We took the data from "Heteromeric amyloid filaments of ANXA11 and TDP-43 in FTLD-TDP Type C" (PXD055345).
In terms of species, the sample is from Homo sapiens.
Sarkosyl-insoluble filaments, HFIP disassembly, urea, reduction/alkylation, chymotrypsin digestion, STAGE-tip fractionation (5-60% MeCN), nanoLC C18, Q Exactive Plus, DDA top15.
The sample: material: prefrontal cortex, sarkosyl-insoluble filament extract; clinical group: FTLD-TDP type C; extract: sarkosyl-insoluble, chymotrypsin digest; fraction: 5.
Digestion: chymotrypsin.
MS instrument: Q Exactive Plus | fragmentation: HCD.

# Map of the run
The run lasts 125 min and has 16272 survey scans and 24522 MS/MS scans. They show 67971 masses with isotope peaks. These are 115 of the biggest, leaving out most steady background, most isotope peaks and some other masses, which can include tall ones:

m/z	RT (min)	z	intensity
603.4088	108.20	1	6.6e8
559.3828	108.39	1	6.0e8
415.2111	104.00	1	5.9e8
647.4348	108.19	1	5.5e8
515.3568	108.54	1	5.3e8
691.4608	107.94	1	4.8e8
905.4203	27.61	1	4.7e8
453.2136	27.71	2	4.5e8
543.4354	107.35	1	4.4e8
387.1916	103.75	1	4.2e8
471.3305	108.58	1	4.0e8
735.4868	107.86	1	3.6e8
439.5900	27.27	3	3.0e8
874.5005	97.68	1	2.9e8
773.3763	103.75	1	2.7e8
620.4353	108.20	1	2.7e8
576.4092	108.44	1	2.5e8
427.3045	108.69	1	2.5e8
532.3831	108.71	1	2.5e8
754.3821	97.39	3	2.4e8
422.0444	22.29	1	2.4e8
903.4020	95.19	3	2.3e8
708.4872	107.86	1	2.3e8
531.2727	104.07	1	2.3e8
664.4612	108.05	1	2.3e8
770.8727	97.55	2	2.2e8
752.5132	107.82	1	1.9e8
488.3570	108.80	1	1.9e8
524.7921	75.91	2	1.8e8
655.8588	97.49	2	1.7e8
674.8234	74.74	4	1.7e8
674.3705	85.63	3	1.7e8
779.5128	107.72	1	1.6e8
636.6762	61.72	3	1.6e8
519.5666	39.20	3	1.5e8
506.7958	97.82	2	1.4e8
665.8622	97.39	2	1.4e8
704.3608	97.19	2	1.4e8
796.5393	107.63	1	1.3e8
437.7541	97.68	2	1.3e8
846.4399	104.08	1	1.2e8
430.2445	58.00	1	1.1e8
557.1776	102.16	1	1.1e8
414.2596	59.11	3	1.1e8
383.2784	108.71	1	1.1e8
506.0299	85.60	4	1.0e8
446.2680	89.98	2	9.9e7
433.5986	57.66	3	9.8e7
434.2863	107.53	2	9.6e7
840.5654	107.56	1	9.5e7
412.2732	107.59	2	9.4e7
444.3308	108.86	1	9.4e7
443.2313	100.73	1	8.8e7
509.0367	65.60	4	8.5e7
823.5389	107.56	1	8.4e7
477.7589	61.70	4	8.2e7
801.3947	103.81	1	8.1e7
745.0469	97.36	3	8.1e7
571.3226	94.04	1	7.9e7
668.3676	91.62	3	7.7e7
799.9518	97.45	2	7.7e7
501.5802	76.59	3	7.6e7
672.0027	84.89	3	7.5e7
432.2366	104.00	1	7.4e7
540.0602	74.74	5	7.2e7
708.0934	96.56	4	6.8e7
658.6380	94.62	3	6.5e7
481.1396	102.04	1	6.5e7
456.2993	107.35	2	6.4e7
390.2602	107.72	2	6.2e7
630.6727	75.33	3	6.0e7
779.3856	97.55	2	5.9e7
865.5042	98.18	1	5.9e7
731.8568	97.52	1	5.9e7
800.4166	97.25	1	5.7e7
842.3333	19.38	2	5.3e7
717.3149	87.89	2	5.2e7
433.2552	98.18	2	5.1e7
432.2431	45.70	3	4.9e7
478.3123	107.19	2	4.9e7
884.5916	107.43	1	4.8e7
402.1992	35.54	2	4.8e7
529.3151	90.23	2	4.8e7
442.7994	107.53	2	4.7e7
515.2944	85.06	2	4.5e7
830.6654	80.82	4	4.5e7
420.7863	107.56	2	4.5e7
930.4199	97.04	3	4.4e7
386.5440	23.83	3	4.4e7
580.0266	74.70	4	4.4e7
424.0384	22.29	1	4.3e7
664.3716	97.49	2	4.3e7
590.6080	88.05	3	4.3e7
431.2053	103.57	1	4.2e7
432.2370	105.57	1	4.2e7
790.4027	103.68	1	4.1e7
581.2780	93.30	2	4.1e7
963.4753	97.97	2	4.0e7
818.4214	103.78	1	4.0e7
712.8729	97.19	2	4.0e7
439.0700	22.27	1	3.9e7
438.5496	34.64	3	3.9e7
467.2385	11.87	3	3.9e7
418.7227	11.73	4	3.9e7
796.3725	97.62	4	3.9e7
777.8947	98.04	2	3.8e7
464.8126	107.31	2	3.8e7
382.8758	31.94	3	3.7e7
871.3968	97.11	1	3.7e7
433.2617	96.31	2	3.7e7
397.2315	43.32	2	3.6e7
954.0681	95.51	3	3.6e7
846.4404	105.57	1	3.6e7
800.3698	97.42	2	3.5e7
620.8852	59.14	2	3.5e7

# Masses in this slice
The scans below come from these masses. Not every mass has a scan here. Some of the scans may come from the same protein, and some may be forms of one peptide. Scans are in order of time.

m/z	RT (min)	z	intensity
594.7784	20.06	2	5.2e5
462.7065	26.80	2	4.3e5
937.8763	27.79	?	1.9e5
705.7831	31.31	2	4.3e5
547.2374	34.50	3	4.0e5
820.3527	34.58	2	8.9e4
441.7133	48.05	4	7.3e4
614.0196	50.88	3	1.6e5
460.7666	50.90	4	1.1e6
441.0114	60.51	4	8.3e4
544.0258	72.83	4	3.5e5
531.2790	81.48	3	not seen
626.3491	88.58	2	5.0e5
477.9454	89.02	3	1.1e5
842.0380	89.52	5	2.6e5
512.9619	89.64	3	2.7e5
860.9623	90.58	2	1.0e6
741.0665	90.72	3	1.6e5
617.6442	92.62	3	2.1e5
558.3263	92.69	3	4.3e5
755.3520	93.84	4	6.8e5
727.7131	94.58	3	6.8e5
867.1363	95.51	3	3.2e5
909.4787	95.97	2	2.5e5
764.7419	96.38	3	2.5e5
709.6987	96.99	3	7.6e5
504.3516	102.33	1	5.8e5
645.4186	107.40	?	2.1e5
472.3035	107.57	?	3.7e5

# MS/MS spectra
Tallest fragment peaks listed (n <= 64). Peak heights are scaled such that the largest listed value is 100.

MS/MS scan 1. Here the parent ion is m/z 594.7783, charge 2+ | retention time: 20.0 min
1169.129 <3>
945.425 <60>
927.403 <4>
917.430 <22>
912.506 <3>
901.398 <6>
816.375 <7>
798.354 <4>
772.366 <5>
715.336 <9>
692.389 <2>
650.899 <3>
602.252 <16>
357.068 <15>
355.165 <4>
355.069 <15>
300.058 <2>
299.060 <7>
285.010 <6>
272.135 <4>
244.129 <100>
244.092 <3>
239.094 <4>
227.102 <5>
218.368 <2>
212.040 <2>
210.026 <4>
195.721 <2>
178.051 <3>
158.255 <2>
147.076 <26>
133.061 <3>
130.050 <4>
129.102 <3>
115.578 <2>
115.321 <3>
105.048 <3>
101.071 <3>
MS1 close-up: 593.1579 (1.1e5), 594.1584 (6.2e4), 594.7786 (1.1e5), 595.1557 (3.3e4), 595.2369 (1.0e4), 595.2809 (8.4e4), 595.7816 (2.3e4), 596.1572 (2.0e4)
Call: SRNEDITEPQ
Posterior probability: 55%
Other contenders: SNREDITEPQ 45%
Source protein: Glutathione S-transferase kappa 1 (GSTK1, Q9Y2Q3), if the peptide is right
Annotated peaks, assuming the first:
- 101.071: Q immonium
- 130.050: y(1)-NH3
- 147.076: y(1)
- 227.102: y(2)-NH3
- 244.092: NE internal
- 244.129: y(2)
- 355.165: y(3)-H2O
- 602.252: b(5)
- 715.336: b(6)
- 917.430: a(8)
- 945.425: b(8)

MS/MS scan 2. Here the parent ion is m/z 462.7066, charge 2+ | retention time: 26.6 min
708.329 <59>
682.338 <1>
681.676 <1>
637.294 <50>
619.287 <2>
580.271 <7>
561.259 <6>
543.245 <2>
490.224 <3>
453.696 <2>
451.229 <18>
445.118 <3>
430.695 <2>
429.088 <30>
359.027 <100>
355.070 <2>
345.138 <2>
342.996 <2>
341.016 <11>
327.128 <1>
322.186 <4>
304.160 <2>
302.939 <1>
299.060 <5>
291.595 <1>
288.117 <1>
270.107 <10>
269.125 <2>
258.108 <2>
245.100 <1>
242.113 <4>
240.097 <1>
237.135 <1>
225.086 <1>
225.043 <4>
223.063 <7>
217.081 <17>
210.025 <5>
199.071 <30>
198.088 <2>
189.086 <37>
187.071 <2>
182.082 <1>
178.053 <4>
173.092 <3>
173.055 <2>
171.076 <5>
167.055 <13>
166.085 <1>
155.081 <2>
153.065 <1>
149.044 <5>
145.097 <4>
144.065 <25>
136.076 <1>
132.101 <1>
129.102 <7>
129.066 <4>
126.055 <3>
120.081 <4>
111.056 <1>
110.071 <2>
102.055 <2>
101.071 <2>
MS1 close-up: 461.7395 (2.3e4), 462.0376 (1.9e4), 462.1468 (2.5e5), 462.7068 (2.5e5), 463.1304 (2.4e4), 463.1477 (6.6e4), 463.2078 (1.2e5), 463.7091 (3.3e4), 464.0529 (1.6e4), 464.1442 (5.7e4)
Call: DTAGQ(deam)ERF
Posterior probability: 99%
Source protein: Ras-related protein Rab-10 (RAB10, P61026) (or a close relative)
Annotated peaks:
- 101.071: AG-CO internal
- 102.055: E immonium
- 120.081: F immonium
- 129.066: AG internal
- 145.097: TA-CO internal
- 155.081: TA-H2O internal
- 166.085: y(1)
- 173.092: TA internal
- 187.071: GQ(deam) internal
- 189.086: a(2)
- 199.071: b(2)-H2O
- 217.081: b(2)
- 258.108: AGQ(deam) internal
- 270.107: b(3)-H2O
- 288.117: b(3)
- 322.186: y(2)
- 327.128: b(4)-H2O
- 345.138: b(4)
- 451.229: y(3)
- 453.696: p-H2O++
- 580.271: y(4)
- 619.287: y(5)-H2O
- 637.294: y(5)
- 708.329: y(6)

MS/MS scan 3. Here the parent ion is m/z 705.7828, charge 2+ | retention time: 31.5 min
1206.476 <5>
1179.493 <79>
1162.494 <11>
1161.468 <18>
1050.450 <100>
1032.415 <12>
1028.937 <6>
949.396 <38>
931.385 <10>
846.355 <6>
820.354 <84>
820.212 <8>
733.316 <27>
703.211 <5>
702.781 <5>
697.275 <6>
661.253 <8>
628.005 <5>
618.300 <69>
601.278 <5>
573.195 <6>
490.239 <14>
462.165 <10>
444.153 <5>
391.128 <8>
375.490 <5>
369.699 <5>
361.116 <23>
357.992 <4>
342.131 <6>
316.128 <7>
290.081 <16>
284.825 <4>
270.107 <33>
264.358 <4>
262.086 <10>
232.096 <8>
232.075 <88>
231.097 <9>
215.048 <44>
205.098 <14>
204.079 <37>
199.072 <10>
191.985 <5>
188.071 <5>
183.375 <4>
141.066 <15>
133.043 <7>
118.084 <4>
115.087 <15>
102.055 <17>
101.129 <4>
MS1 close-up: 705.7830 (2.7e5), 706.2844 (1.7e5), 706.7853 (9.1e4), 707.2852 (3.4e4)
Call: AC(cam)ETESDQREW
Posterior probability: 99%
Source protein: Arf-GAP with dual PH domain-containing protein 1 (ADAP1, O75689)
Annotated peaks:
- 102.055: E immonium
- 133.043: C(cam) immonium
- 204.079: a(2)
- 205.098: y(1)
- 231.097: ET internal
- 232.075: b(2)
- 262.086: C(cam)E-CO internal
- 290.081: C(cam)E internal
- 316.128: y(2)-H2O
- 361.116: b(3)
- 391.128: C(cam)ET internal
- 444.153: b(4)-H2O
- 462.165: b(4)
- 490.239: y(3)
- 573.195: b(5)-H2O
- 601.278: y(4)-NH3
- 618.300: y(4)
- 661.253: y(10)-H2O++
- 697.275: p-NH3++
- 733.316: y(5)
- 820.354: y(6)
- 931.385: y(7)-H2O
- 949.396: y(7)
- 1050.450: y(8)
- 1161.468: y(9)-H2O
- 1179.493: y(9)
- 1206.476: b(10)

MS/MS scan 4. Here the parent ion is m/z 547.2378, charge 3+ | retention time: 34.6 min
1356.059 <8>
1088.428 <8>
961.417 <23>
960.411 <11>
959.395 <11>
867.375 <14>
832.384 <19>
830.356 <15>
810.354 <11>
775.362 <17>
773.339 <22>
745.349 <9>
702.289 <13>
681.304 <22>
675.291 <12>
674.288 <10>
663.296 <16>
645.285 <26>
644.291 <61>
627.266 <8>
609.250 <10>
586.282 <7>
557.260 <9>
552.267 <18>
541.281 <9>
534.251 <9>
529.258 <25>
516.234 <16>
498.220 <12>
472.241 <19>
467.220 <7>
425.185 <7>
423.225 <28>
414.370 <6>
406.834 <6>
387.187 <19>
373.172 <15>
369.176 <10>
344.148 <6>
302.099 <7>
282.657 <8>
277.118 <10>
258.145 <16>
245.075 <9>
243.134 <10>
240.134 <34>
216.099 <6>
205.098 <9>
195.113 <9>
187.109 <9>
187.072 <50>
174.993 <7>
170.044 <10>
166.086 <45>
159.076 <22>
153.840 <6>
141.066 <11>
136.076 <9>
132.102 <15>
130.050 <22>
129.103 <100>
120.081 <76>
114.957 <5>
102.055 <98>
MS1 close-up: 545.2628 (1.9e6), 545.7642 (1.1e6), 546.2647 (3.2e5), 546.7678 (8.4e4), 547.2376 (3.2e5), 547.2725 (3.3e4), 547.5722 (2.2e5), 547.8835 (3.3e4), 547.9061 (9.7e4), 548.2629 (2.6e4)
Call: KEDVGDEGEEEKEF
Posterior probability: 99%
Source protein: Cytoplasmic dynein 1 heavy chain 1 (DYNC1H1, Q14204)
Annotated peaks:
- 102.055: E immonium
- 120.081: F immonium
- 159.076: EG-CO internal
- 166.086: y(1)
- 187.072: EG internal
- 240.134: b(2)-H2O
- 245.075: ED internal
- 258.145: b(2)
- 277.118: y(2)-H2O
- 302.099: GDE internal
- 344.148: EDV internal
- 369.176: EEK-H2O internal
- 373.172: b(3)
- 387.187: EEK internal
- 423.225: y(3)
- 425.185: y(7)-H2O++
- 472.241: b(4)
- 516.234: EEEK internal
- 529.258: b(5)
- 534.251: y(4)-H2O
- 552.267: y(4)
- 609.250: b(11)++
- 627.266: b(6)-NH3
- 644.291: b(6)
- 663.296: y(5)-H2O
- 681.304: y(5)
- 773.339: b(7)
- 810.354: y(6)
- 830.356: b(8)
- 867.375: y(7)
- 959.395: b(9)
- 1088.428: b(10)

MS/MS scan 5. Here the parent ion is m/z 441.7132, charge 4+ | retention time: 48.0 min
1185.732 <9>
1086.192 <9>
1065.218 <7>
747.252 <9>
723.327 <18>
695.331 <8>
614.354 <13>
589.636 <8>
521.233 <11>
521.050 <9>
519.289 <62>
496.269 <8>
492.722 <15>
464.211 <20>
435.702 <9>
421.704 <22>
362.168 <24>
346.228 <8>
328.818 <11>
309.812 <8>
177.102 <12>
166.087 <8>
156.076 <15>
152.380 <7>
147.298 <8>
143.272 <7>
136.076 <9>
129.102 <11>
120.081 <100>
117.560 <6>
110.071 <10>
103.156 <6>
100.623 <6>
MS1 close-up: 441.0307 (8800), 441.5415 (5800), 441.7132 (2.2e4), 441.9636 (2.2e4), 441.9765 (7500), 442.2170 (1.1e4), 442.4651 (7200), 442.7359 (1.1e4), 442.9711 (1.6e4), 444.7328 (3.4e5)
Call: SRHGGGGGGFGGGGFGSRSL
Posterior probability: 90%
Source protein: Keratin, type II cytoskeletal 2 epidermal (KRT2, P35908) (or a close relative), a common contaminant
Annotated peaks:
- 110.071: H immonium
- 120.081: F immonium
- 309.812: b(11)+++
- 328.818: b(12)+++
- 362.168: b(9)++
- 435.702: b(10)++
- 464.211: b(11)++
- 492.722: b(12)++
- 519.289: y(5)
- 521.233: b(13)++
- 695.331: a(9)
- 723.327: b(9)

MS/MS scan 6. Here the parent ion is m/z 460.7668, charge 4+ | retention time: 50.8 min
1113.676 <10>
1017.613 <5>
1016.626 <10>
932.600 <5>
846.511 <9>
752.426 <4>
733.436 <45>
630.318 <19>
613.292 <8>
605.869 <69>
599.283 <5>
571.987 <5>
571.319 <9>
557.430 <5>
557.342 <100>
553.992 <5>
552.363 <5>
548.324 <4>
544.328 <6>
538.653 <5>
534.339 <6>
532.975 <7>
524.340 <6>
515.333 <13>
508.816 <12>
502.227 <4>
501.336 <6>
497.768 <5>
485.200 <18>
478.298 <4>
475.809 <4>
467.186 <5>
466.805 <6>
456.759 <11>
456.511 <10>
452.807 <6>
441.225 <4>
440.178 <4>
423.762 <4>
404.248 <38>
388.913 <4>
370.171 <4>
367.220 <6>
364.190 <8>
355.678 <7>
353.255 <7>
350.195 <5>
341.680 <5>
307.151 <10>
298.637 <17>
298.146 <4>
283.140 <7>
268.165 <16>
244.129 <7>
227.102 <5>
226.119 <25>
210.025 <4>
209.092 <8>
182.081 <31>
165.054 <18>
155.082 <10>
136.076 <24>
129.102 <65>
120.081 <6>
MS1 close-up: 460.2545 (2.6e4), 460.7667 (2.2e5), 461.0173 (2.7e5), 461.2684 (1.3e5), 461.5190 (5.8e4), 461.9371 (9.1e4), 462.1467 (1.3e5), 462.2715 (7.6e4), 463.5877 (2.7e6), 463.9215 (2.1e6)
Call: KDSGNKPPGLLPRKGLY
Posterior probability: 99%
Source protein: Glutathione S-transferase kappa 1 (GSTK1, Q9Y2Q3)
Annotated peaks:
- 136.076: Y immonium
- 155.082: PG internal
- 182.081: y(1)
- 226.119: b(2)-H2O
- 227.102: b(2)-NH3
- 244.129: b(2)
- 268.165: PGL internal
- 307.151: b(6)-NH3++
- 355.678: b(7)-NH3++
- 364.190: b(7)++
- 367.220: y(6)++
- 370.171: b(4)-H2O
- 404.248: y(11)+++
- 423.762: y(7)++
- 441.225: b(9)++
- 456.511: p-NH3++++
- 456.759: p-NH3++++ isotope
- 478.298: PPGLL internal
- 485.200: b(5)-NH3
- 497.768: b(10)++
- 502.227: b(5)
- 508.816: y(9)++
- 532.975: y(15)+++
- 552.363: PRKGL internal
- 557.342: y(10)++
- 571.319: y(16)+++
- 605.869: y(11)++
- 613.292: b(6)-NH3
- 630.318: b(6)
- 733.436: y(6)
- 846.511: y(7)
- 1016.626: y(9)
- 1113.676: y(10)

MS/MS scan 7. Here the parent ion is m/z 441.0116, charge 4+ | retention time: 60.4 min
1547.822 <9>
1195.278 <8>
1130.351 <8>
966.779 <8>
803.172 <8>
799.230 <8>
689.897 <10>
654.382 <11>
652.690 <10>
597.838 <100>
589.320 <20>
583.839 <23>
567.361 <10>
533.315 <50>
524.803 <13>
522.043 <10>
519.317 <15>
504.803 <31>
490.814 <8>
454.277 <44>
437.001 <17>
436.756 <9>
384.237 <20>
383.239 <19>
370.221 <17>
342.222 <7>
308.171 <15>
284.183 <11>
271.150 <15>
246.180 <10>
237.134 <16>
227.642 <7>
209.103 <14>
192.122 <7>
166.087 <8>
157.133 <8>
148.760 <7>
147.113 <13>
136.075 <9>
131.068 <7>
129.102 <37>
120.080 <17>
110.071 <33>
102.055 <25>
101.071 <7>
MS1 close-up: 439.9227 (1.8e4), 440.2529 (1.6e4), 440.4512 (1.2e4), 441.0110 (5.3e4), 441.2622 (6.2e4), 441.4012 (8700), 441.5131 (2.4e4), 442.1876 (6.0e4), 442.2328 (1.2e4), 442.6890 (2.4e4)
Call: NRVIQRLQGEIAHVK
Posterior probability: 99%
Source protein: Keratin, type II cytoskeletal 2 epidermal (KRT2, P35908) (or a close relative), a common contaminant
Annotated peaks:
- 101.071: Q immonium
- 102.055: E immonium
- 110.071: H immonium
- 129.102: y(1)-H2O
- 147.113: y(1)
- 192.122: y(3)++
- 209.103: AH internal
- 227.642: y(4)++
- 237.134: HV internal
- 246.180: y(2)
- 271.150: b(2)
- 284.183: y(5)++
- 308.171: AHV internal
- 342.222: a(3)
- 370.221: b(3)
- 383.239: y(3)
- 384.237: b(6)++
- 436.756: p-NH3++++
- 454.277: y(4)
- 504.803: b(8)++
- 524.803: b(9)-NH3++
- 533.315: b(9)++
- 567.361: y(5)
- 589.320: b(10)-NH3++
- 597.838: b(10)++
- 654.382: b(11)++
- 689.897: b(12)++

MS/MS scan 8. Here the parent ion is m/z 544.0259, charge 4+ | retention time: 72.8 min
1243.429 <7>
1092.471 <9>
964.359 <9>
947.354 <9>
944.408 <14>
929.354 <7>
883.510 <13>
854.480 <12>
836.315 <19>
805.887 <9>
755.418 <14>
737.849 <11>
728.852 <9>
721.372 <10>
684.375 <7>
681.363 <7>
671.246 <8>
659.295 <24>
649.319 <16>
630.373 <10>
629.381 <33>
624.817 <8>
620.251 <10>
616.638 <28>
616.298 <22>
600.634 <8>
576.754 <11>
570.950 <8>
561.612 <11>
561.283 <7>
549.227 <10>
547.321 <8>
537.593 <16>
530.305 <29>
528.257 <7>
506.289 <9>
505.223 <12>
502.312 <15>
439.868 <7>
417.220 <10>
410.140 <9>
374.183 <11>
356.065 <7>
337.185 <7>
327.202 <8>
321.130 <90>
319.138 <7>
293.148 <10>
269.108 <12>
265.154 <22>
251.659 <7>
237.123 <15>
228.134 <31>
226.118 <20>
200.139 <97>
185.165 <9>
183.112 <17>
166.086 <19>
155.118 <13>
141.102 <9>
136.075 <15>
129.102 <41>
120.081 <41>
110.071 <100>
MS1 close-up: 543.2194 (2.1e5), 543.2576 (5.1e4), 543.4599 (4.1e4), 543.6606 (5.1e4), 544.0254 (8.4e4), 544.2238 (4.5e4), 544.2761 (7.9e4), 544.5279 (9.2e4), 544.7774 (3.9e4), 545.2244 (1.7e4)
Call: NLVPRYIPQKQSEDMHAF
Posterior probability: 99%
Source protein: Dihydroxyacetone phosphate acyltransferase (GNPAT, O15228)
Annotated peaks:
- 110.071: H immonium
- 120.081: F immonium
- 136.075: Y immonium
- 166.086: y(1)
- 200.139: a(2)
- 226.118: PQ internal
- 228.134: b(2)
- 237.123: y(2)
- 269.108: MH internal
- 327.202: b(3)
- 374.183: y(3)
- 439.868: y(11)+++
- 505.223: y(4)
- 530.305: PRYI internal
- 600.634: b(15)+++
- 616.298: y(15)+++
- 616.638: y(15)+++ isotope
- 620.251: y(5)
- 649.319: y(16)+++
- 659.295: y(11)++
- 755.418: PRYIPQ internal
- 836.315: y(7)
- 947.354: y(8)-NH3
- 1092.471: y(9)

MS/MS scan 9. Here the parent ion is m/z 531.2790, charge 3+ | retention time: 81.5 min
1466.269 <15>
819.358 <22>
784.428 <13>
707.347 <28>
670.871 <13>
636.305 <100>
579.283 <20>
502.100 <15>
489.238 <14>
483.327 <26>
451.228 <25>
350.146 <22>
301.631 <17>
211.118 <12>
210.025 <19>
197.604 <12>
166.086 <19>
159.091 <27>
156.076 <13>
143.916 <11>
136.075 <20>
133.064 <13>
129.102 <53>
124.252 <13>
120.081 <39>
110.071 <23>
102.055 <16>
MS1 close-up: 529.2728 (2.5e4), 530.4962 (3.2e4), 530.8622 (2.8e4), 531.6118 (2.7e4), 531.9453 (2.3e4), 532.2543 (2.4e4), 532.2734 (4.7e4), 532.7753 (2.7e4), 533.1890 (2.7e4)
Call: KLQIWDTAGQERF
Posterior probability: 75%
Other contenders: KIQLWDTAGQERF 10%; KLQLWDTAGQERF 10%
Source protein: Ras-related protein Rab-10 (RAB10, P61026) (or a close relative)
Annotated peaks, assuming the first:
- 102.055: E immonium
- 120.081: F immonium
- 159.091: W immonium
- 166.086: y(1)
- 451.228: y(3)
- 483.327: b(4)
- 579.283: y(4)
- 636.305: y(5)
- 707.347: y(6)
- 784.428: b(6)

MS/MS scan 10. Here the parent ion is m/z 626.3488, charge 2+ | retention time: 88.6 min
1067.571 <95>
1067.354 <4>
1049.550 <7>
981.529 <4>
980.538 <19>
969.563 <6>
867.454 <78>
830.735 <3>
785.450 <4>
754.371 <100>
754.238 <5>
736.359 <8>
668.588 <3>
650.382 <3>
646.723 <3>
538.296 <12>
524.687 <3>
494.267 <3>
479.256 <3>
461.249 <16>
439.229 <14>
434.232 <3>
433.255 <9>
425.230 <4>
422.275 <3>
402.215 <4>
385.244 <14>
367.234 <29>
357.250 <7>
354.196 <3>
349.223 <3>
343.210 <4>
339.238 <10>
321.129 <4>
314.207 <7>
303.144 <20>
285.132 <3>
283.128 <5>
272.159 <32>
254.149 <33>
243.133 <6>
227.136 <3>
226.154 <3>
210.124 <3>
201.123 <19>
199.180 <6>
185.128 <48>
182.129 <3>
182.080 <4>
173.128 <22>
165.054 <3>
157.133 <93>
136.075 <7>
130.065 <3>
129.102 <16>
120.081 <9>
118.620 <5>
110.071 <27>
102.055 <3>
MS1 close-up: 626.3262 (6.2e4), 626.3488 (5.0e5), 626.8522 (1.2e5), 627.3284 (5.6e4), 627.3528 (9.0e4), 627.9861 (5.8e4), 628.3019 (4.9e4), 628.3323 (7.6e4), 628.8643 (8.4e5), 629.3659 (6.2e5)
Call: AISLIESVRTY
Posterior probability: 99%
Source protein: Cytoplasmic dynein 1 heavy chain 1 (DYNC1H1, Q14204)
Annotated peaks:
- 102.055: E immonium
- 136.075: Y immonium
- 157.133: a(2)
- 173.128: IS-CO internal
- 182.080: y(1)
- 185.128: b(2)
- 201.123: IS internal
- 243.133: IE internal
- 254.149: b(3)-H2O
- 272.159: b(3)
- 283.128: y(2)
- 314.207: ISL internal
- 343.210: SVR internal
- 357.250: a(4)
- 367.234: b(4)-H2O
- 385.244: b(4)
- 425.230: y(7)-H2O++
- 434.232: y(7)++
- 439.229: y(3)
- 538.296: y(4)
- 736.359: y(6)-H2O
- 754.371: y(6)
- 867.454: y(7)
- 969.563: b(9)
- 980.538: y(8)
- 1049.550: y(9)-H2O
- 1067.571: y(9)

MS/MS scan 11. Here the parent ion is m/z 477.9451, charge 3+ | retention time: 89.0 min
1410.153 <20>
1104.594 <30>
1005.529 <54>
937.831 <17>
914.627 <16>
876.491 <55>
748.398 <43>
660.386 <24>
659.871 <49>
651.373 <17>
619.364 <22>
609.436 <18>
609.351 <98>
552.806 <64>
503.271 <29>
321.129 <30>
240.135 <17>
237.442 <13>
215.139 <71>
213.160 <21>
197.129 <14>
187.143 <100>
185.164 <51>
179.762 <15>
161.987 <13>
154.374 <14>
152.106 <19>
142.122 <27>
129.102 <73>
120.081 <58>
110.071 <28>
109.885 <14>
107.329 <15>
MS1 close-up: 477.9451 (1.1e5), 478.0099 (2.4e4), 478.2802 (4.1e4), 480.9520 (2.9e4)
Call: LTLVEKEMRVTL
Posterior probability: 99%
Source protein: Cytoplasmic dynein 1 heavy chain 1 (DYNC1H1, Q14204)
Annotated peaks:
- 185.164: LV-CO internal
- 187.143: a(2)
- 197.129: b(2)-H2O
- 213.160: LV internal
- 215.139: b(2)
- 503.271: y(8)++
- 552.806: y(9)++
- 609.351: y(10)++
- 619.364: y(5)
- 659.871: y(11)++
- 748.398: y(6)
- 876.491: y(7)
- 1005.529: y(8)
- 1104.594: y(9)

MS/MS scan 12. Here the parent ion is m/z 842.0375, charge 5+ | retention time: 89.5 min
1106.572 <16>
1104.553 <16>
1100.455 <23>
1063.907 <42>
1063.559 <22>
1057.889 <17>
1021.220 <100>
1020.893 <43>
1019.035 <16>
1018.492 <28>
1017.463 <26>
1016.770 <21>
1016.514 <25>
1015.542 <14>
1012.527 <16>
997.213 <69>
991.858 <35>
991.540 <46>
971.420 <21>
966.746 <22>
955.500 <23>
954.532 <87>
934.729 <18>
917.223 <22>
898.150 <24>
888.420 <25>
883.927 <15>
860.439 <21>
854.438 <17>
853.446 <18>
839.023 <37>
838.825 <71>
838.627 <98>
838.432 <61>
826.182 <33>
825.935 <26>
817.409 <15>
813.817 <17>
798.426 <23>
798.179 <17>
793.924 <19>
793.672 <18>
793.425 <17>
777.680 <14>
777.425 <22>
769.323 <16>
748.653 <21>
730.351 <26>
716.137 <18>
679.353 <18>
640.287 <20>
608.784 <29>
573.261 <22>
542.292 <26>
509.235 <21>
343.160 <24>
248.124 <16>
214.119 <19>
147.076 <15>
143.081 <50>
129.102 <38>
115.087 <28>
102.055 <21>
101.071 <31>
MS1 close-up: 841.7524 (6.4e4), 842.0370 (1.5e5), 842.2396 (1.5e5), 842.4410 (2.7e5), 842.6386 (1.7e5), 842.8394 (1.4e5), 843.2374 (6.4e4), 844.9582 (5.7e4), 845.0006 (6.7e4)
Call: AAAEKAGMSAEQAQGLLEKIATPKVKNQLKETTEAAC(cam)RY selected as M+1
Posterior probability: 60%
Other contenders: AAAEKAGMSAEQAQGLLEKIATPKVKN(deam)QLKETTEAAC(cam)RY 20%; AAAEKAGMSAEQAQGLLEKIATPKVKNQ(deam)LKETTEAAC(cam)RY 5%; something unlisted 15%
Source protein: Glutathione S-transferase kappa 1 (GSTK1, Q9Y2Q3)
Annotated peaks, assuming the first:
- 101.071: Q immonium
- 102.055: E immonium
- 115.087: a(2)
- 143.081: b(2)
- 214.119: b(3)
- 343.160: b(4)
- 509.235: b(11)++
- 542.292: b(6)
- 573.261: b(12)++
- 608.784: b(13)++
- 640.287: y(5)
- 679.353: y(17)+++
- 730.351: b(8)
- 769.323: y(6)
- 838.432: p-NH3^5
- 838.627: p-NH3^5 isotope
- 838.825: p-NH3^5 2nd isotope
- 839.023: p-NH3^5 3rd isotope
- 888.420: b(10)
- 954.532: y(25)+++
- 955.500: b(28)+++
- 971.420: y(8)
- 997.213: y(26)+++
- 1017.463: b(11)
- 1020.893: y(27)+++
- 1021.220: y(27)+++ isotope
- 1063.559: y(28)+++
- 1100.455: y(9)
- 1106.572: y(29)+++

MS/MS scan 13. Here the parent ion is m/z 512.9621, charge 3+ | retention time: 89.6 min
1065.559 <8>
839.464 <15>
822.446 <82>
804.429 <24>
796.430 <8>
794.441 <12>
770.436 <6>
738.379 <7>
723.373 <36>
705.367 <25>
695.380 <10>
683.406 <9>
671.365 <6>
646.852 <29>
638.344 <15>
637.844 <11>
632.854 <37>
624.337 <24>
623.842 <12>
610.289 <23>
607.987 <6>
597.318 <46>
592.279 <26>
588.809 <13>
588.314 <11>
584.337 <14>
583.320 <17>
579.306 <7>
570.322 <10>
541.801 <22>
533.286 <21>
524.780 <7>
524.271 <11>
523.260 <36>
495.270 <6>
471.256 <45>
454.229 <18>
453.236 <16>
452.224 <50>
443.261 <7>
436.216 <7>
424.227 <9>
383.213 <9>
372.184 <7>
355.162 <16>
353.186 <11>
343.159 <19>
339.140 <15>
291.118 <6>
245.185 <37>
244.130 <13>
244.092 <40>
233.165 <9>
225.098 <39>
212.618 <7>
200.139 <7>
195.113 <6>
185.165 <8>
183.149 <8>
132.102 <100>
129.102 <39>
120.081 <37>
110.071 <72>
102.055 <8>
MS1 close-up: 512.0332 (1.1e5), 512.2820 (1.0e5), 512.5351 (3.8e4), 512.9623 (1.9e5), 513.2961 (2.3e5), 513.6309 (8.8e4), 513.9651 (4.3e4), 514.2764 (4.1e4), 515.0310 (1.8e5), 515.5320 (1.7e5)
Call: HSNIASLVKDQVIL
Posterior probability: 99%
Source protein: Dihydroxyacetone phosphate acyltransferase (GNPAT, O15228)
Annotated peaks:
- 110.071: H immonium
- 132.102: y(1)
- 225.098: b(2)
- 244.092: DQ internal
- 244.130: KD internal
- 245.185: y(2)
- 339.140: b(3)
- 343.159: DQV internal
- 353.186: b(7)-H2O++
- 372.184: KDQ internal
- 424.227: a(4)
- 452.224: b(4)
- 471.256: VKDQ internal
- 523.260: b(5)
- 524.780: b(10)-NH3++
- 533.286: b(10)++
- 570.322: y(5)-NH3
- 588.314: b(11)-H2O++
- 588.809: b(11)-NH3++
- 592.279: b(6)-H2O
- 597.318: b(11)++
- 610.289: b(6)
- 637.844: b(12)-H2O++
- 638.344: b(12)-NH3++
- 646.852: b(12)++
- 695.380: a(7)
- 705.367: b(7)-H2O
- 723.373: b(7)
- 804.429: b(8)-H2O
- 822.446: b(8)
- 1065.559: b(10)

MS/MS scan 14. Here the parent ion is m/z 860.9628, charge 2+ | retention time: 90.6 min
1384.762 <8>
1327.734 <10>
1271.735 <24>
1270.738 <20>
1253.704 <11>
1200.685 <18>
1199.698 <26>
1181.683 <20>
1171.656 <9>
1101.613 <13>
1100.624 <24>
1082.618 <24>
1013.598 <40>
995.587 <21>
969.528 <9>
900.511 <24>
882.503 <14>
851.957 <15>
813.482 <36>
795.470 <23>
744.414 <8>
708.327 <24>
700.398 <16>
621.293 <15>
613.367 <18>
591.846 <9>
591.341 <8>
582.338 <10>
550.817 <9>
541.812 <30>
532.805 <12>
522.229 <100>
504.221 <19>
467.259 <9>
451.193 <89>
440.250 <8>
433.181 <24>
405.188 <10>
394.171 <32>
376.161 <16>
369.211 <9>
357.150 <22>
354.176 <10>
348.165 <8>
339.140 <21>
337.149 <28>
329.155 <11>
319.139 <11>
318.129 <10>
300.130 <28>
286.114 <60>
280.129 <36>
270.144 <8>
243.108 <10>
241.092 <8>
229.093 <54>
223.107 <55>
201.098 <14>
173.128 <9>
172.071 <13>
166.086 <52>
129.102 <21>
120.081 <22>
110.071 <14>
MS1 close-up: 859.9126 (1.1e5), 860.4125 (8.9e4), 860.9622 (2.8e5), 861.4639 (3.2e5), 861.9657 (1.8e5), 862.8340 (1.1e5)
Call: VGLGGTKSISISVAGGGGGF
Posterior probability: 99%
Source protein: Keratin, type II cytoskeletal 2 epidermal (KRT2, P35908) (or a close relative), a common contaminant
Annotated peaks:
- 120.081: F immonium
- 129.102: a(2)
- 166.086: y(1)
- 172.071: GGG internal
- 223.107: y(2)
- 229.093: GGGG internal
- 243.108: AGGG internal
- 280.129: y(3)
- 319.139: y(4)-H2O
- 337.149: y(4)
- 394.171: y(5)
- 451.193: y(6)
- 467.259: b(6)-H2O
- 522.229: y(7)
- 541.812: b(12)-H2O++
- 550.817: b(12)++
- 591.341: b(13)-H2O++
- 591.846: b(13)-NH3++
- 613.367: b(7)
- 621.293: y(8)
- 700.398: b(8)
- 708.327: y(9)
- 795.470: b(9)-H2O
- 813.482: b(9)
- 851.957: p-H2O++
- 882.503: b(10)-H2O
- 900.511: b(10)
- 995.587: b(11)-H2O
- 1013.598: b(11)
- 1082.618: b(12)-H2O
- 1100.624: b(12)
- 1181.683: b(13)-H2O
- 1199.698: b(13)
- 1253.704: b(14)-NH3
- 1270.738: b(14)
- 1271.735: b(14) isotope
- 1384.762: b(16)

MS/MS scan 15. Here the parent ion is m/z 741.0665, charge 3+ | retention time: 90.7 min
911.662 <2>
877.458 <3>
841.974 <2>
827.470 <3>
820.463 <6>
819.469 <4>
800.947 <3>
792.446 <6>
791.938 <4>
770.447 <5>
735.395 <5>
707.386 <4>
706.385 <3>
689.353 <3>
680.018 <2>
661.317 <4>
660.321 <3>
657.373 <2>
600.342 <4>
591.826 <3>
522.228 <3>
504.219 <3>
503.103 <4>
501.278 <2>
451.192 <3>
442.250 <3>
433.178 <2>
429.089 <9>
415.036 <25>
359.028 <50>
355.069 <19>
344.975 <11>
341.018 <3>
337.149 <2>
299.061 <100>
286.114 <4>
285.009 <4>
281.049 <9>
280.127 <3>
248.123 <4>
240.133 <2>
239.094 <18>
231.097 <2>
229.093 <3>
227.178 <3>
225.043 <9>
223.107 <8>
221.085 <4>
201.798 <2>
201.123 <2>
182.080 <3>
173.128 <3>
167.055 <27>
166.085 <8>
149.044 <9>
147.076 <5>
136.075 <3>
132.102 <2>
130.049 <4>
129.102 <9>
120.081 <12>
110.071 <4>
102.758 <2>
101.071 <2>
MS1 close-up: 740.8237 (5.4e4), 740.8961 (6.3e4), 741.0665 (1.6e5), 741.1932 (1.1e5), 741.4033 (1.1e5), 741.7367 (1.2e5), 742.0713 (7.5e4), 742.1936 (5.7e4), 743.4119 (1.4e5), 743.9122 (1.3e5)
Compared with scan 14, the neutral mass is about 500.27 Da heavier. Recurring here: scan 14's y(1), y(2), y(3), y(4), y(6) and y(7). Moved by the same mass, divided by the ion's charge: that scan's b(12)++ to 800.947 (b(17)++ here).
Call: GSRSLVGLGGTKSISISVAGGGGGF
Posterior probability: 99%
Source protein: Keratin, type II cytoskeletal 2 epidermal (KRT2, P35908) (or a close relative), a common contaminant
Annotated peaks:
- 120.081: F immonium
- 166.085: y(1)
- 223.107: y(2)
- 280.127: y(3)
- 337.149: y(4)
- 451.192: y(6)
- 501.278: b(5)
- 522.228: y(7)
- 591.826: b(13)-H2O++
- 600.342: b(6)
- 689.353: y(16)-NH3++
- 735.395: p-NH3+++
- 770.447: b(8)
- 791.938: b(17)-H2O++
- 792.446: b(17)-NH3++
- 800.947: b(17)++
- 827.470: b(9)
- 841.974: b(18)-NH3++

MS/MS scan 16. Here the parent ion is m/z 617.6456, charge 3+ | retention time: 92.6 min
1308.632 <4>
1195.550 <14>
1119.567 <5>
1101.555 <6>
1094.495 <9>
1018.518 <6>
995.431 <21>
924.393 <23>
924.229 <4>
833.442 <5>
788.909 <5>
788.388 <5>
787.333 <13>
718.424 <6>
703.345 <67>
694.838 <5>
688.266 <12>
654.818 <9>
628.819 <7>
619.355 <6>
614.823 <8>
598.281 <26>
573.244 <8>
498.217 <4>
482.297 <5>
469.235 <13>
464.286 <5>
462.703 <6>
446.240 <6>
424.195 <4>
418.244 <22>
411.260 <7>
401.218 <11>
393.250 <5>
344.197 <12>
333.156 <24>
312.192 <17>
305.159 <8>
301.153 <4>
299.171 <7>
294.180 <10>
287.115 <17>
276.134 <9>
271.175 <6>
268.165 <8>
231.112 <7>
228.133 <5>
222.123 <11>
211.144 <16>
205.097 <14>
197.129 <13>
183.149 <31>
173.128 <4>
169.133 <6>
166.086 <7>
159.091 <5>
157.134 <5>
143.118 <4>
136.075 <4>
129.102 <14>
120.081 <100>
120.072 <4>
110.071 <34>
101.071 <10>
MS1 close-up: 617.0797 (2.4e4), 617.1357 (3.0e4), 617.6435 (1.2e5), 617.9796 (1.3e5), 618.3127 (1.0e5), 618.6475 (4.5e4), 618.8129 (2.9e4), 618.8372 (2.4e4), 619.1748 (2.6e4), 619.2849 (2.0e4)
Call: GAFGLPITVAHVDGQTHM
Posterior probability: 99%
Source protein: Glutathione S-transferase kappa 1 (GSTK1, Q9Y2Q3)
Annotated peaks:
- 101.071: a(2)
- 110.071: H immonium
- 120.081: F immonium
- 183.149: LP-CO internal
- 205.097: FG internal
- 211.144: LP internal
- 268.165: GLP internal
- 276.134: b(3)
- 287.115: y(2)
- 294.180: PIT-H2O internal
- 305.159: a(4)
- 312.192: PIT internal
- 333.156: b(4)
- 411.260: PITV internal
- 418.244: a(5)
- 424.195: GQTH internal
- 446.240: b(5)
- 462.703: y(8)++
- 482.297: PITVA internal
- 498.217: y(9)++
- 573.244: y(5)
- 598.281: y(11)++
- 619.355: PITVAH internal
- 654.818: y(12)++
- 688.266: y(6)
- 694.838: y(13)-NH3++
- 703.345: y(13)++
- 787.333: y(7)
- 788.388: y(15)++
- 924.393: y(8)
- 995.431: y(9)
- 1094.495: y(10)
- 1195.550: y(11)
- 1308.632: y(12)

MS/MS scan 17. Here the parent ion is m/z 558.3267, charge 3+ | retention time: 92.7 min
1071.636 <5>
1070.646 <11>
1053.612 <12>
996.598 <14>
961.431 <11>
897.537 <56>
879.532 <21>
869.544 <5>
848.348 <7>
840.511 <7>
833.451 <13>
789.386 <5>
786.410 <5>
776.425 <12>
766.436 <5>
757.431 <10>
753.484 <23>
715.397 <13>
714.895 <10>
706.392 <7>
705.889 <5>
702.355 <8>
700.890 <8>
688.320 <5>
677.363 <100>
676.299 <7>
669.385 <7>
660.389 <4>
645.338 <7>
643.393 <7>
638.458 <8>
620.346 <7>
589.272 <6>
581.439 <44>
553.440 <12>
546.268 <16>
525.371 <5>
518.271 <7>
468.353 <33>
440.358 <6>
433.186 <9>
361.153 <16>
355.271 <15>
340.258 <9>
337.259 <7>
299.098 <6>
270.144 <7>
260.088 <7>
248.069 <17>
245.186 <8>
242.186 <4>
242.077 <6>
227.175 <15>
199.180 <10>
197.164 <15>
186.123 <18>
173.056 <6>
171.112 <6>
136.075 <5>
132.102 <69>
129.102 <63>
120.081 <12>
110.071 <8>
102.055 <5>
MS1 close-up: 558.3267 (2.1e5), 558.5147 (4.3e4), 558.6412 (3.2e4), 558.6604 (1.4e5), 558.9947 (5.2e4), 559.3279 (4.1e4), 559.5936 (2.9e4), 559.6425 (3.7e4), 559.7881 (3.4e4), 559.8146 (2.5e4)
Call: KLLLIGDSGVGKSC(cam)LL
Posterior probability: 90%
Annotated peaks:
- 132.102: y(1)
- 171.112: IG internal
- 173.056: GD internal
- 186.123: GK internal
- 227.175: y(2)-H2O
- 242.077: GDS-H2O internal
- 242.186: b(2)
- 245.186: y(2)
- 248.069: SC(cam) internal
- 260.088: GDS internal
- 337.259: b(3)-H2O
- 340.258: LLL internal
- 355.271: b(3)
- 361.153: SC(cam)L internal
- 433.186: GKSC(cam) internal
- 440.358: a(4)
- 468.353: b(4)
- 553.440: a(5)
- 581.439: b(5)
- 620.346: y(5)
- 638.458: b(6)
- 677.363: y(6)
- 705.889: b(14)-H2O++
- 706.392: b(14)-NH3++
- 714.895: b(14)++
- 715.397: b(14)++ isotope
- 753.484: b(7)
- 776.425: y(7)
- 833.451: y(8)
- 840.511: b(8)
- 869.544: a(9)
- 879.532: b(9)-H2O
- 897.537: b(9)
- 996.598: b(10)
- 1053.612: b(11)

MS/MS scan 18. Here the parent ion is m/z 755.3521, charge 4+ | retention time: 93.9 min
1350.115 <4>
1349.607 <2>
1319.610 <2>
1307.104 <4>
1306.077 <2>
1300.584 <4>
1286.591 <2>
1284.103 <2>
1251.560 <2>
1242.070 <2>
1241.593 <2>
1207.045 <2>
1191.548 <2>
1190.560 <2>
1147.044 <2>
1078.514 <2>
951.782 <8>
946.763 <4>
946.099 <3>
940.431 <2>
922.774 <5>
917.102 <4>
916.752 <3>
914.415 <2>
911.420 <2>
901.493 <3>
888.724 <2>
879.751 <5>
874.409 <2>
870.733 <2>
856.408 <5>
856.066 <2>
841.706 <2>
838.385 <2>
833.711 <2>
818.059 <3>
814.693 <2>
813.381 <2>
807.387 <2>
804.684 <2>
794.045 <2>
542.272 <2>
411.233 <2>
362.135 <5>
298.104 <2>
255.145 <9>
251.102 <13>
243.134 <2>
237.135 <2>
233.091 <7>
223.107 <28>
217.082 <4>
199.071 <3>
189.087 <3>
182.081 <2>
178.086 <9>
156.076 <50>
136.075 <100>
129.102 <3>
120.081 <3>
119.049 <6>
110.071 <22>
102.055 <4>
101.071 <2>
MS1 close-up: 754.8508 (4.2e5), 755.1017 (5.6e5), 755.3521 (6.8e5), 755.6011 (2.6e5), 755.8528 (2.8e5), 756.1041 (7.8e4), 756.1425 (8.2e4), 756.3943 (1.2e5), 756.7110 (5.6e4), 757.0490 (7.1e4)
Call: no peptide assigned

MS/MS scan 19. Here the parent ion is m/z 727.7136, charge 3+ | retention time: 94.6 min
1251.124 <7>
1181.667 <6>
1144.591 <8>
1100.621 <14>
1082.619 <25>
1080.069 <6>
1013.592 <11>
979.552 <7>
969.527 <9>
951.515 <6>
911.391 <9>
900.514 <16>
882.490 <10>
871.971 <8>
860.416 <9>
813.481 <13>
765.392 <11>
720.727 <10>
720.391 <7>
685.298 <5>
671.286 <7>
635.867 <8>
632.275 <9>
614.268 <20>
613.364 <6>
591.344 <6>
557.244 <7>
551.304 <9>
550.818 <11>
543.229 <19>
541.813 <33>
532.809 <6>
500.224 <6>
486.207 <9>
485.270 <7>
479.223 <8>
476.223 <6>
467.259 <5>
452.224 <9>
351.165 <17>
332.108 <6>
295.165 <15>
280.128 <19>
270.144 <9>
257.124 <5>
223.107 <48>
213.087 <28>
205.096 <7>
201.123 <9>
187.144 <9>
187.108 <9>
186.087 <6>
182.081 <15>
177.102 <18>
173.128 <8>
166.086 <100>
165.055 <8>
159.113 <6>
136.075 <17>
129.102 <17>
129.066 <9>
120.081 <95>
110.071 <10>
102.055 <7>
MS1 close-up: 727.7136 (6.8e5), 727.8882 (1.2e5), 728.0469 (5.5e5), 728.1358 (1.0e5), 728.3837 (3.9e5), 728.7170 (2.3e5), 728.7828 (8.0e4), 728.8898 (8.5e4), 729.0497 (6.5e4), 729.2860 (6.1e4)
Compared with scan 14, this peptide measures about 460.21 Da heavier. The peaks in common include scan 14's b(9), b(10), b(11), b(12), b(12)++, y(1), y(2) and y(3). Shifted by that mass: that scan's y(6) to 911.391 (y(12) here).
Call: VGLGGTKSISISVAGGGGGFGAAGGF
Posterior probability: 90%
Source protein: Keratin, type II cytoskeletal 2 epidermal (KRT2, P35908) (or a close relative), a common contaminant
Annotated peaks:
- 120.081: F immonium
- 129.066: AG internal
- 129.102: a(2)
- 159.113: SV-CO internal
- 166.086: y(1)
- 173.128: SI-CO internal
- 186.087: AGG internal
- 187.108: SV internal
- 201.123: SI internal
- 205.096: y(2)-H2O
- 223.107: y(2)
- 257.124: GAAG internal
- 280.128: y(3)
- 351.165: y(4)
- 467.259: b(6)-H2O
- 479.223: y(6)
- 485.270: b(6)
- 541.813: b(12)-H2O++
- 550.818: b(12)++
- 591.344: b(13)-H2O++
- 613.364: b(7)
- 635.867: b(14)++
- 813.481: b(9)
- 900.514: b(10)
- 911.391: y(12)
- 1013.592: b(11)
- 1082.619: b(12)-H2O
- 1100.621: b(12)

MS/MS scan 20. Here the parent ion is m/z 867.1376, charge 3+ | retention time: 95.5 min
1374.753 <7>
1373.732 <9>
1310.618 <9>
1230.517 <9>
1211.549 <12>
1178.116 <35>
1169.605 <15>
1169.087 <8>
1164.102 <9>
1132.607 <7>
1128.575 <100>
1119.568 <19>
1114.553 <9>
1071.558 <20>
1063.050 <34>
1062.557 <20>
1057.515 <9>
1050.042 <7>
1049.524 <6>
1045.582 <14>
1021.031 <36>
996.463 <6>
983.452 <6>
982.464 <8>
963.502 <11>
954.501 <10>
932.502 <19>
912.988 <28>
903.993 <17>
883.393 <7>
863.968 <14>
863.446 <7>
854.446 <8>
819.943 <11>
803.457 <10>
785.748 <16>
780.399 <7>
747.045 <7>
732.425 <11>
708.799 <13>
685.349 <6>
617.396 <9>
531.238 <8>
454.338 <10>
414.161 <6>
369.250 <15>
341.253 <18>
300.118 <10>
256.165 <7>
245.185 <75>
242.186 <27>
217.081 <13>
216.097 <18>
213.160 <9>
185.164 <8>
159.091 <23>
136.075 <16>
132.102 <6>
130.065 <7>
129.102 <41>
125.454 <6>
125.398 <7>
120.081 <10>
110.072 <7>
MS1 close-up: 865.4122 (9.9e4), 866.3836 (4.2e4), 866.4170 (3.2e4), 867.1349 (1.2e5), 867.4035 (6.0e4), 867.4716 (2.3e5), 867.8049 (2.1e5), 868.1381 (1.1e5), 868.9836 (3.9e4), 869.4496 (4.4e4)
Call: LKVLYDAEISQIHQSVTDTNVIL
Posterior probability: 99%
Source protein: Keratin, type II cytoskeletal 2 epidermal (KRT2, P35908) (or a close relative), a common contaminant
Annotated peaks:
- 110.072: H immonium
- 132.102: y(1)
- 136.075: Y immonium
- 185.164: VL-CO internal
- 213.160: VL internal
- 216.097: SQ internal
- 217.081: TD internal
- 242.186: b(2)
- 245.185: y(2)
- 341.253: b(3)
- 454.338: b(4)
- 617.396: b(5)
- 732.425: b(6)
- 803.457: b(7)
- 819.943: b(14)++
- 854.446: b(15)-H2O++
- 863.446: b(15)++
- 903.993: b(16)-H2O++
- 912.988: b(16)++
- 932.502: b(8)
- 954.501: b(17)-H2O++
- 963.502: b(17)++
- 1021.031: b(18)++
- 1045.582: b(9)
- 1062.557: b(19)-H2O++
- 1063.050: b(19)-NH3++
- 1071.558: b(19)++
- 1119.568: b(20)-H2O++
- 1128.575: b(20)++
- 1132.607: b(10)
- 1169.087: b(21)-H2O++
- 1169.605: b(21)-NH3++
- 1178.116: b(21)++

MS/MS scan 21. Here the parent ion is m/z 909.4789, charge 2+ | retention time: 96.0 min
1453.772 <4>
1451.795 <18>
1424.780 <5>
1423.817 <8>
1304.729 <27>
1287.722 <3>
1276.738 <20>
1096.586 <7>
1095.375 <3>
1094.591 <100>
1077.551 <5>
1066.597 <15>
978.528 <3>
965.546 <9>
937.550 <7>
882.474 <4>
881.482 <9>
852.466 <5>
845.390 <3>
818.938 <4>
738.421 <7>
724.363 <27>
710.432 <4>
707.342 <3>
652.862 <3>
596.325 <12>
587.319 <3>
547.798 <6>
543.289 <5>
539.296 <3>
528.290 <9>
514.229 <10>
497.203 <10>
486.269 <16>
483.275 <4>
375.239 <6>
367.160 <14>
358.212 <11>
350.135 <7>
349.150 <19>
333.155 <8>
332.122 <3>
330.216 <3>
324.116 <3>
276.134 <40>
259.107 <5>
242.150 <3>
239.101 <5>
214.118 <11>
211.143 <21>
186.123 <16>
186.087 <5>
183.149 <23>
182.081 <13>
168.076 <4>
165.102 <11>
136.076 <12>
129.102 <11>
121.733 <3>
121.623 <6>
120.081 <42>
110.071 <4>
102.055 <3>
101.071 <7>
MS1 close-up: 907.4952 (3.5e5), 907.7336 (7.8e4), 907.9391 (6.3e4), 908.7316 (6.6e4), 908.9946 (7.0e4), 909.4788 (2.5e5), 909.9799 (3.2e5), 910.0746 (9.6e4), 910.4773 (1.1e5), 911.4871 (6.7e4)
Call: NVGTRPINLEPIFQGY
Posterior probability: 99%
Source protein: Keratin, type II cytoskeletal 2 epidermal (KRT2, P35908) (or a close relative), a common contaminant
Annotated peaks:
- 101.071: Q immonium
- 102.055: E immonium
- 120.081: F immonium
- 136.076: Y immonium
- 182.081: y(1)
- 183.149: PI-CO internal
- 186.087: QG internal
- 186.123: a(2)
- 211.143: PI internal
- 214.118: b(2)
- 239.101: y(2)
- 276.134: FQ internal
- 333.155: FQG internal
- 349.150: y(3)-H2O
- 350.135: y(3)-NH3
- 358.212: PIF internal
- 367.160: y(3)
- 483.275: b(9)++
- 486.269: PIFQ internal
- 497.203: y(4)-NH3
- 514.229: y(4)
- 528.290: b(5)
- 543.289: PIFQG internal
- 547.798: b(10)++
- 587.319: b(11)-H2O++
- 596.325: b(11)++
- 652.862: b(12)++
- 707.342: y(6)-NH3
- 710.432: a(7)
- 724.363: y(6)
- 738.421: b(7)
- 818.938: b(15)++
- 852.466: b(8)
- 937.550: a(9)
- 965.546: b(9)
- 1066.597: a(10)
- 1077.551: b(10)-NH3
- 1094.591: b(10)
- 1276.738: a(12)
- 1304.729: b(12)
- 1451.795: b(13)

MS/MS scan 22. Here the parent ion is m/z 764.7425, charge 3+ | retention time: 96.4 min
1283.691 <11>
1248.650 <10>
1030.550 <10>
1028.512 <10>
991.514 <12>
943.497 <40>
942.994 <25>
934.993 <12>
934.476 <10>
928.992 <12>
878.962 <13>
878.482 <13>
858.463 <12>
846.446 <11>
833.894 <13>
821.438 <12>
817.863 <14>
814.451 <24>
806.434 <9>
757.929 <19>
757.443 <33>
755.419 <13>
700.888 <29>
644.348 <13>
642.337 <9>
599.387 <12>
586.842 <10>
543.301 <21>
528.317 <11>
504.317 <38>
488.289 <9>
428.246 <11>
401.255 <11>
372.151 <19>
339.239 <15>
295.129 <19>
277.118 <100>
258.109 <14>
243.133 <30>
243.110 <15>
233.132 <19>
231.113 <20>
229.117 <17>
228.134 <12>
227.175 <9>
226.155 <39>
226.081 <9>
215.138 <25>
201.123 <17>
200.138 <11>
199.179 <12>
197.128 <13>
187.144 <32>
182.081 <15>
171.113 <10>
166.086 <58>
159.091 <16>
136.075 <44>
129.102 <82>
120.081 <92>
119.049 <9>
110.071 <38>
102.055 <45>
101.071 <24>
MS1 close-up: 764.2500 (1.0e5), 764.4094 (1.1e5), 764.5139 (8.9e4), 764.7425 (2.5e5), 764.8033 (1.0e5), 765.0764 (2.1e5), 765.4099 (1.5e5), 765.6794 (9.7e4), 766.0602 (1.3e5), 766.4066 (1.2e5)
Call: M(ox)IKVELQSKVDLLNQEIEF
Posterior probability: 99%
Source protein: Keratin, type II cytoskeletal 2 epidermal (KRT2, P35908) (or a close relative), a common contaminant
Annotated peaks:
- 101.071: Q immonium
- 102.055: E immonium
- 120.081: F immonium
- 166.086: y(1)
- 197.128: b(2)-CH4SO
- 233.132: a(2)
- 277.118: y(2)-H2O
- 295.129: y(2)
- 372.151: NQE internal
- 488.289: b(4)
- 586.842: b(10)++
- 644.348: b(11)++
- 700.888: b(12)++
- 757.443: b(13)++
- 814.451: b(14)++
- 858.463: b(7)
- 878.482: b(15)++
- 934.476: b(16)-NH3++
- 942.994: b(16)++
- 943.497: y(16)-H2O++

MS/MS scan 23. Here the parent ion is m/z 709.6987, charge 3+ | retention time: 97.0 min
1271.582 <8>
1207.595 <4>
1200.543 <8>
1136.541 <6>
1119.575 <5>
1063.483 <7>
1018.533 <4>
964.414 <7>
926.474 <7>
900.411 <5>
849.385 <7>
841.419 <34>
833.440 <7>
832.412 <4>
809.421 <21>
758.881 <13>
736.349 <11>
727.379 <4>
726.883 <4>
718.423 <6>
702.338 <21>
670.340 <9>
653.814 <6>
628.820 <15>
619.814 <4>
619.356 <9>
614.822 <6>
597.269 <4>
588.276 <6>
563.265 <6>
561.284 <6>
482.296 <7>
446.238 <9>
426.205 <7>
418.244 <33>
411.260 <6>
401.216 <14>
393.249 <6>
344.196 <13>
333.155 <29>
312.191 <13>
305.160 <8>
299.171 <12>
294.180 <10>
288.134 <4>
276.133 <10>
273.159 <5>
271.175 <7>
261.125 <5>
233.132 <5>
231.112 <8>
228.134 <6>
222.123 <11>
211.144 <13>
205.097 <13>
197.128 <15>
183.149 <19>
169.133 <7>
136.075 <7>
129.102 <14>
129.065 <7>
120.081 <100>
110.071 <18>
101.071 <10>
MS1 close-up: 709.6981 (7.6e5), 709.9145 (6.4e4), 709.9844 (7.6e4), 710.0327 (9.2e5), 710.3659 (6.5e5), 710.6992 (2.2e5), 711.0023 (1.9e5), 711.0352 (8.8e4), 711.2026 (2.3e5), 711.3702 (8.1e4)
Compared with scan 16, the neutral mass is about 276.16 Da heavier. The peaks in common include scan 16's b(3), b(4) and b(5). Moved by the same mass: that scan's y(2) to 563.265 (y(4) here), y(5) to 849.385 (y(7) here), y(6) to 964.414 (y(8) here), y(7) to 1063.483 (y(9) here), y(8) to 1200.543 (y(10) here).
Call: GAFGLPITVAHVDGQTHM(ox)LF
Posterior probability: 90%
Source protein: Glutathione S-transferase kappa 1 (GSTK1, Q9Y2Q3)
Annotated peaks:
- 101.071: a(2)
- 110.071: H immonium
- 120.081: F immonium
- 129.065: b(2)
- 183.149: LP-CO internal
- 205.097: FG internal
- 211.144: LP internal
- 233.132: M(ox)L-CO internal
- 261.125: M(ox)L internal
- 276.133: b(3)
- 294.180: PIT-H2O internal
- 305.160: a(4)
- 312.191: PIT internal
- 333.155: b(4)
- 411.260: PITV internal
- 418.244: a(5)
- 426.205: y(3)
- 446.238: b(5)
- 482.296: PITVA internal
- 563.265: y(4)
- 619.356: PITVAH internal
- 736.349: y(13)++
- 809.421: y(15)-CH4SO++
- 832.412: y(15)-H2O++
- 841.419: y(15)++
- 849.385: y(7)
- 926.474: y(17)++
- 964.414: y(8)
- 1063.483: y(9)
- 1136.541: y(10)-CH4SO
- 1200.543: y(10)
- 1271.582: y(11)

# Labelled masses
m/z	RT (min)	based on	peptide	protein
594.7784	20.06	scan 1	SRNEDITEPQ (uncertain)	GSTK1, if the peptide is right
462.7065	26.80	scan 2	DTAGQ(deam)ERF	RAB10 (or a close relative)
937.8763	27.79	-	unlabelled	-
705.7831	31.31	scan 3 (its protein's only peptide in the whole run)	AC(cam)ETESDQREW	ADAP1 (rests on one peptide)
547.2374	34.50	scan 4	KEDVGDEGEEEKEF	DYNC1H1
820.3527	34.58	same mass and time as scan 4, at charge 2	KEDVGDEGEEEKEF	DYNC1H1
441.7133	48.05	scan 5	SRHGGGGGGFGGGGFGSRSL	KRT2 (or a close relative), a contaminant
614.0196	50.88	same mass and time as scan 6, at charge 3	KDSGNKPPGLLPRKGLY	GSTK1
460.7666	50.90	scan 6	KDSGNKPPGLLPRKGLY	GSTK1
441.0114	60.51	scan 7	NRVIQRLQGEIAHVK	KRT2 (or a close relative), a contaminant
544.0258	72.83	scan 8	NLVPRYIPQKQSEDMHAF	GNPAT
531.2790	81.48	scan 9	KLQIWDTAGQERF (I or L uncertain)	RAB10 (or a close relative)
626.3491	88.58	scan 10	AISLIESVRTY	DYNC1H1
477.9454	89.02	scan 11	LTLVEKEMRVTL	DYNC1H1
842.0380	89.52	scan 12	AAAEKAGMSAEQAQGLLEKIATPKVKNQLKETTEAAC(cam)RY selected as M+1 (uncertain)	GSTK1
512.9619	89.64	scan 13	HSNIASLVKDQVIL	GNPAT
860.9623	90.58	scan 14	VGLGGTKSISISVAGGGGGF	KRT2 (or a close relative), a contaminant
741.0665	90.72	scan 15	GSRSLVGLGGTKSISISVAGGGGGF	KRT2 (or a close relative), a contaminant
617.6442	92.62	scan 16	GAFGLPITVAHVDGQTHM	GSTK1
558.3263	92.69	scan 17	KLLLIGDSGVGKSC(cam)LL	-
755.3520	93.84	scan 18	unlabelled	-
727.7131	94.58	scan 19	VGLGGTKSISISVAGGGGGFGAAGGF	KRT2 (or a close relative), a contaminant
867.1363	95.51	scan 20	LKVLYDAEISQIHQSVTDTNVIL	KRT2 (or a close relative), a contaminant
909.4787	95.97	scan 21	NVGTRPINLEPIFQGY	KRT2 (or a close relative), a contaminant
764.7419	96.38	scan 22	M(ox)IKVELQSKVDLLNQEIEF	KRT2 (or a close relative), a contaminant
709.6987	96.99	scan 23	GAFGLPITVAHVDGQTHM(ox)LF	GSTK1
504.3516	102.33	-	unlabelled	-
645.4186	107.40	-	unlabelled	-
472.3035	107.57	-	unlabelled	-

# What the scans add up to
- Scans 2 and 9: 2 peptides of Ras-related protein Rab-10 (RAB10, P61026). These scans cover residues 59-71 of its 200 residues. Each could also come from a close relative.
- Scans 4, 10 and 11: 3 peptides of Cytoplasmic dynein 1 heavy chain 1 (DYNC1H1, Q14204). These scans cover residues 85-98, 778-788 and 1702-1713 of its 4646 residues.
- Scans 5, 7, 14, 15, 19, 20, 21 and 22: 8 peptides of Keratin, type II cytoskeletal 2 epidermal (KRT2, P35908), a common contaminant. These scans cover residues 44-89, 217-232, 294-335 and 400-414 of its 639 residues.
- Scans 6, 12, 16 and 23: 4 peptides of Glutathione S-transferase kappa 1 (GSTK1, Q9Y2Q3). These scans cover residues 49-65 and 140-198 of its 226 residues. Scan 1 may belong here too.
- Scans 8 and 13: 2 peptides of Dihydroxyacetone phosphate acyltransferase (GNPAT, O15228). These scans cover residues 348-365 and 442-455 of its 680 residues.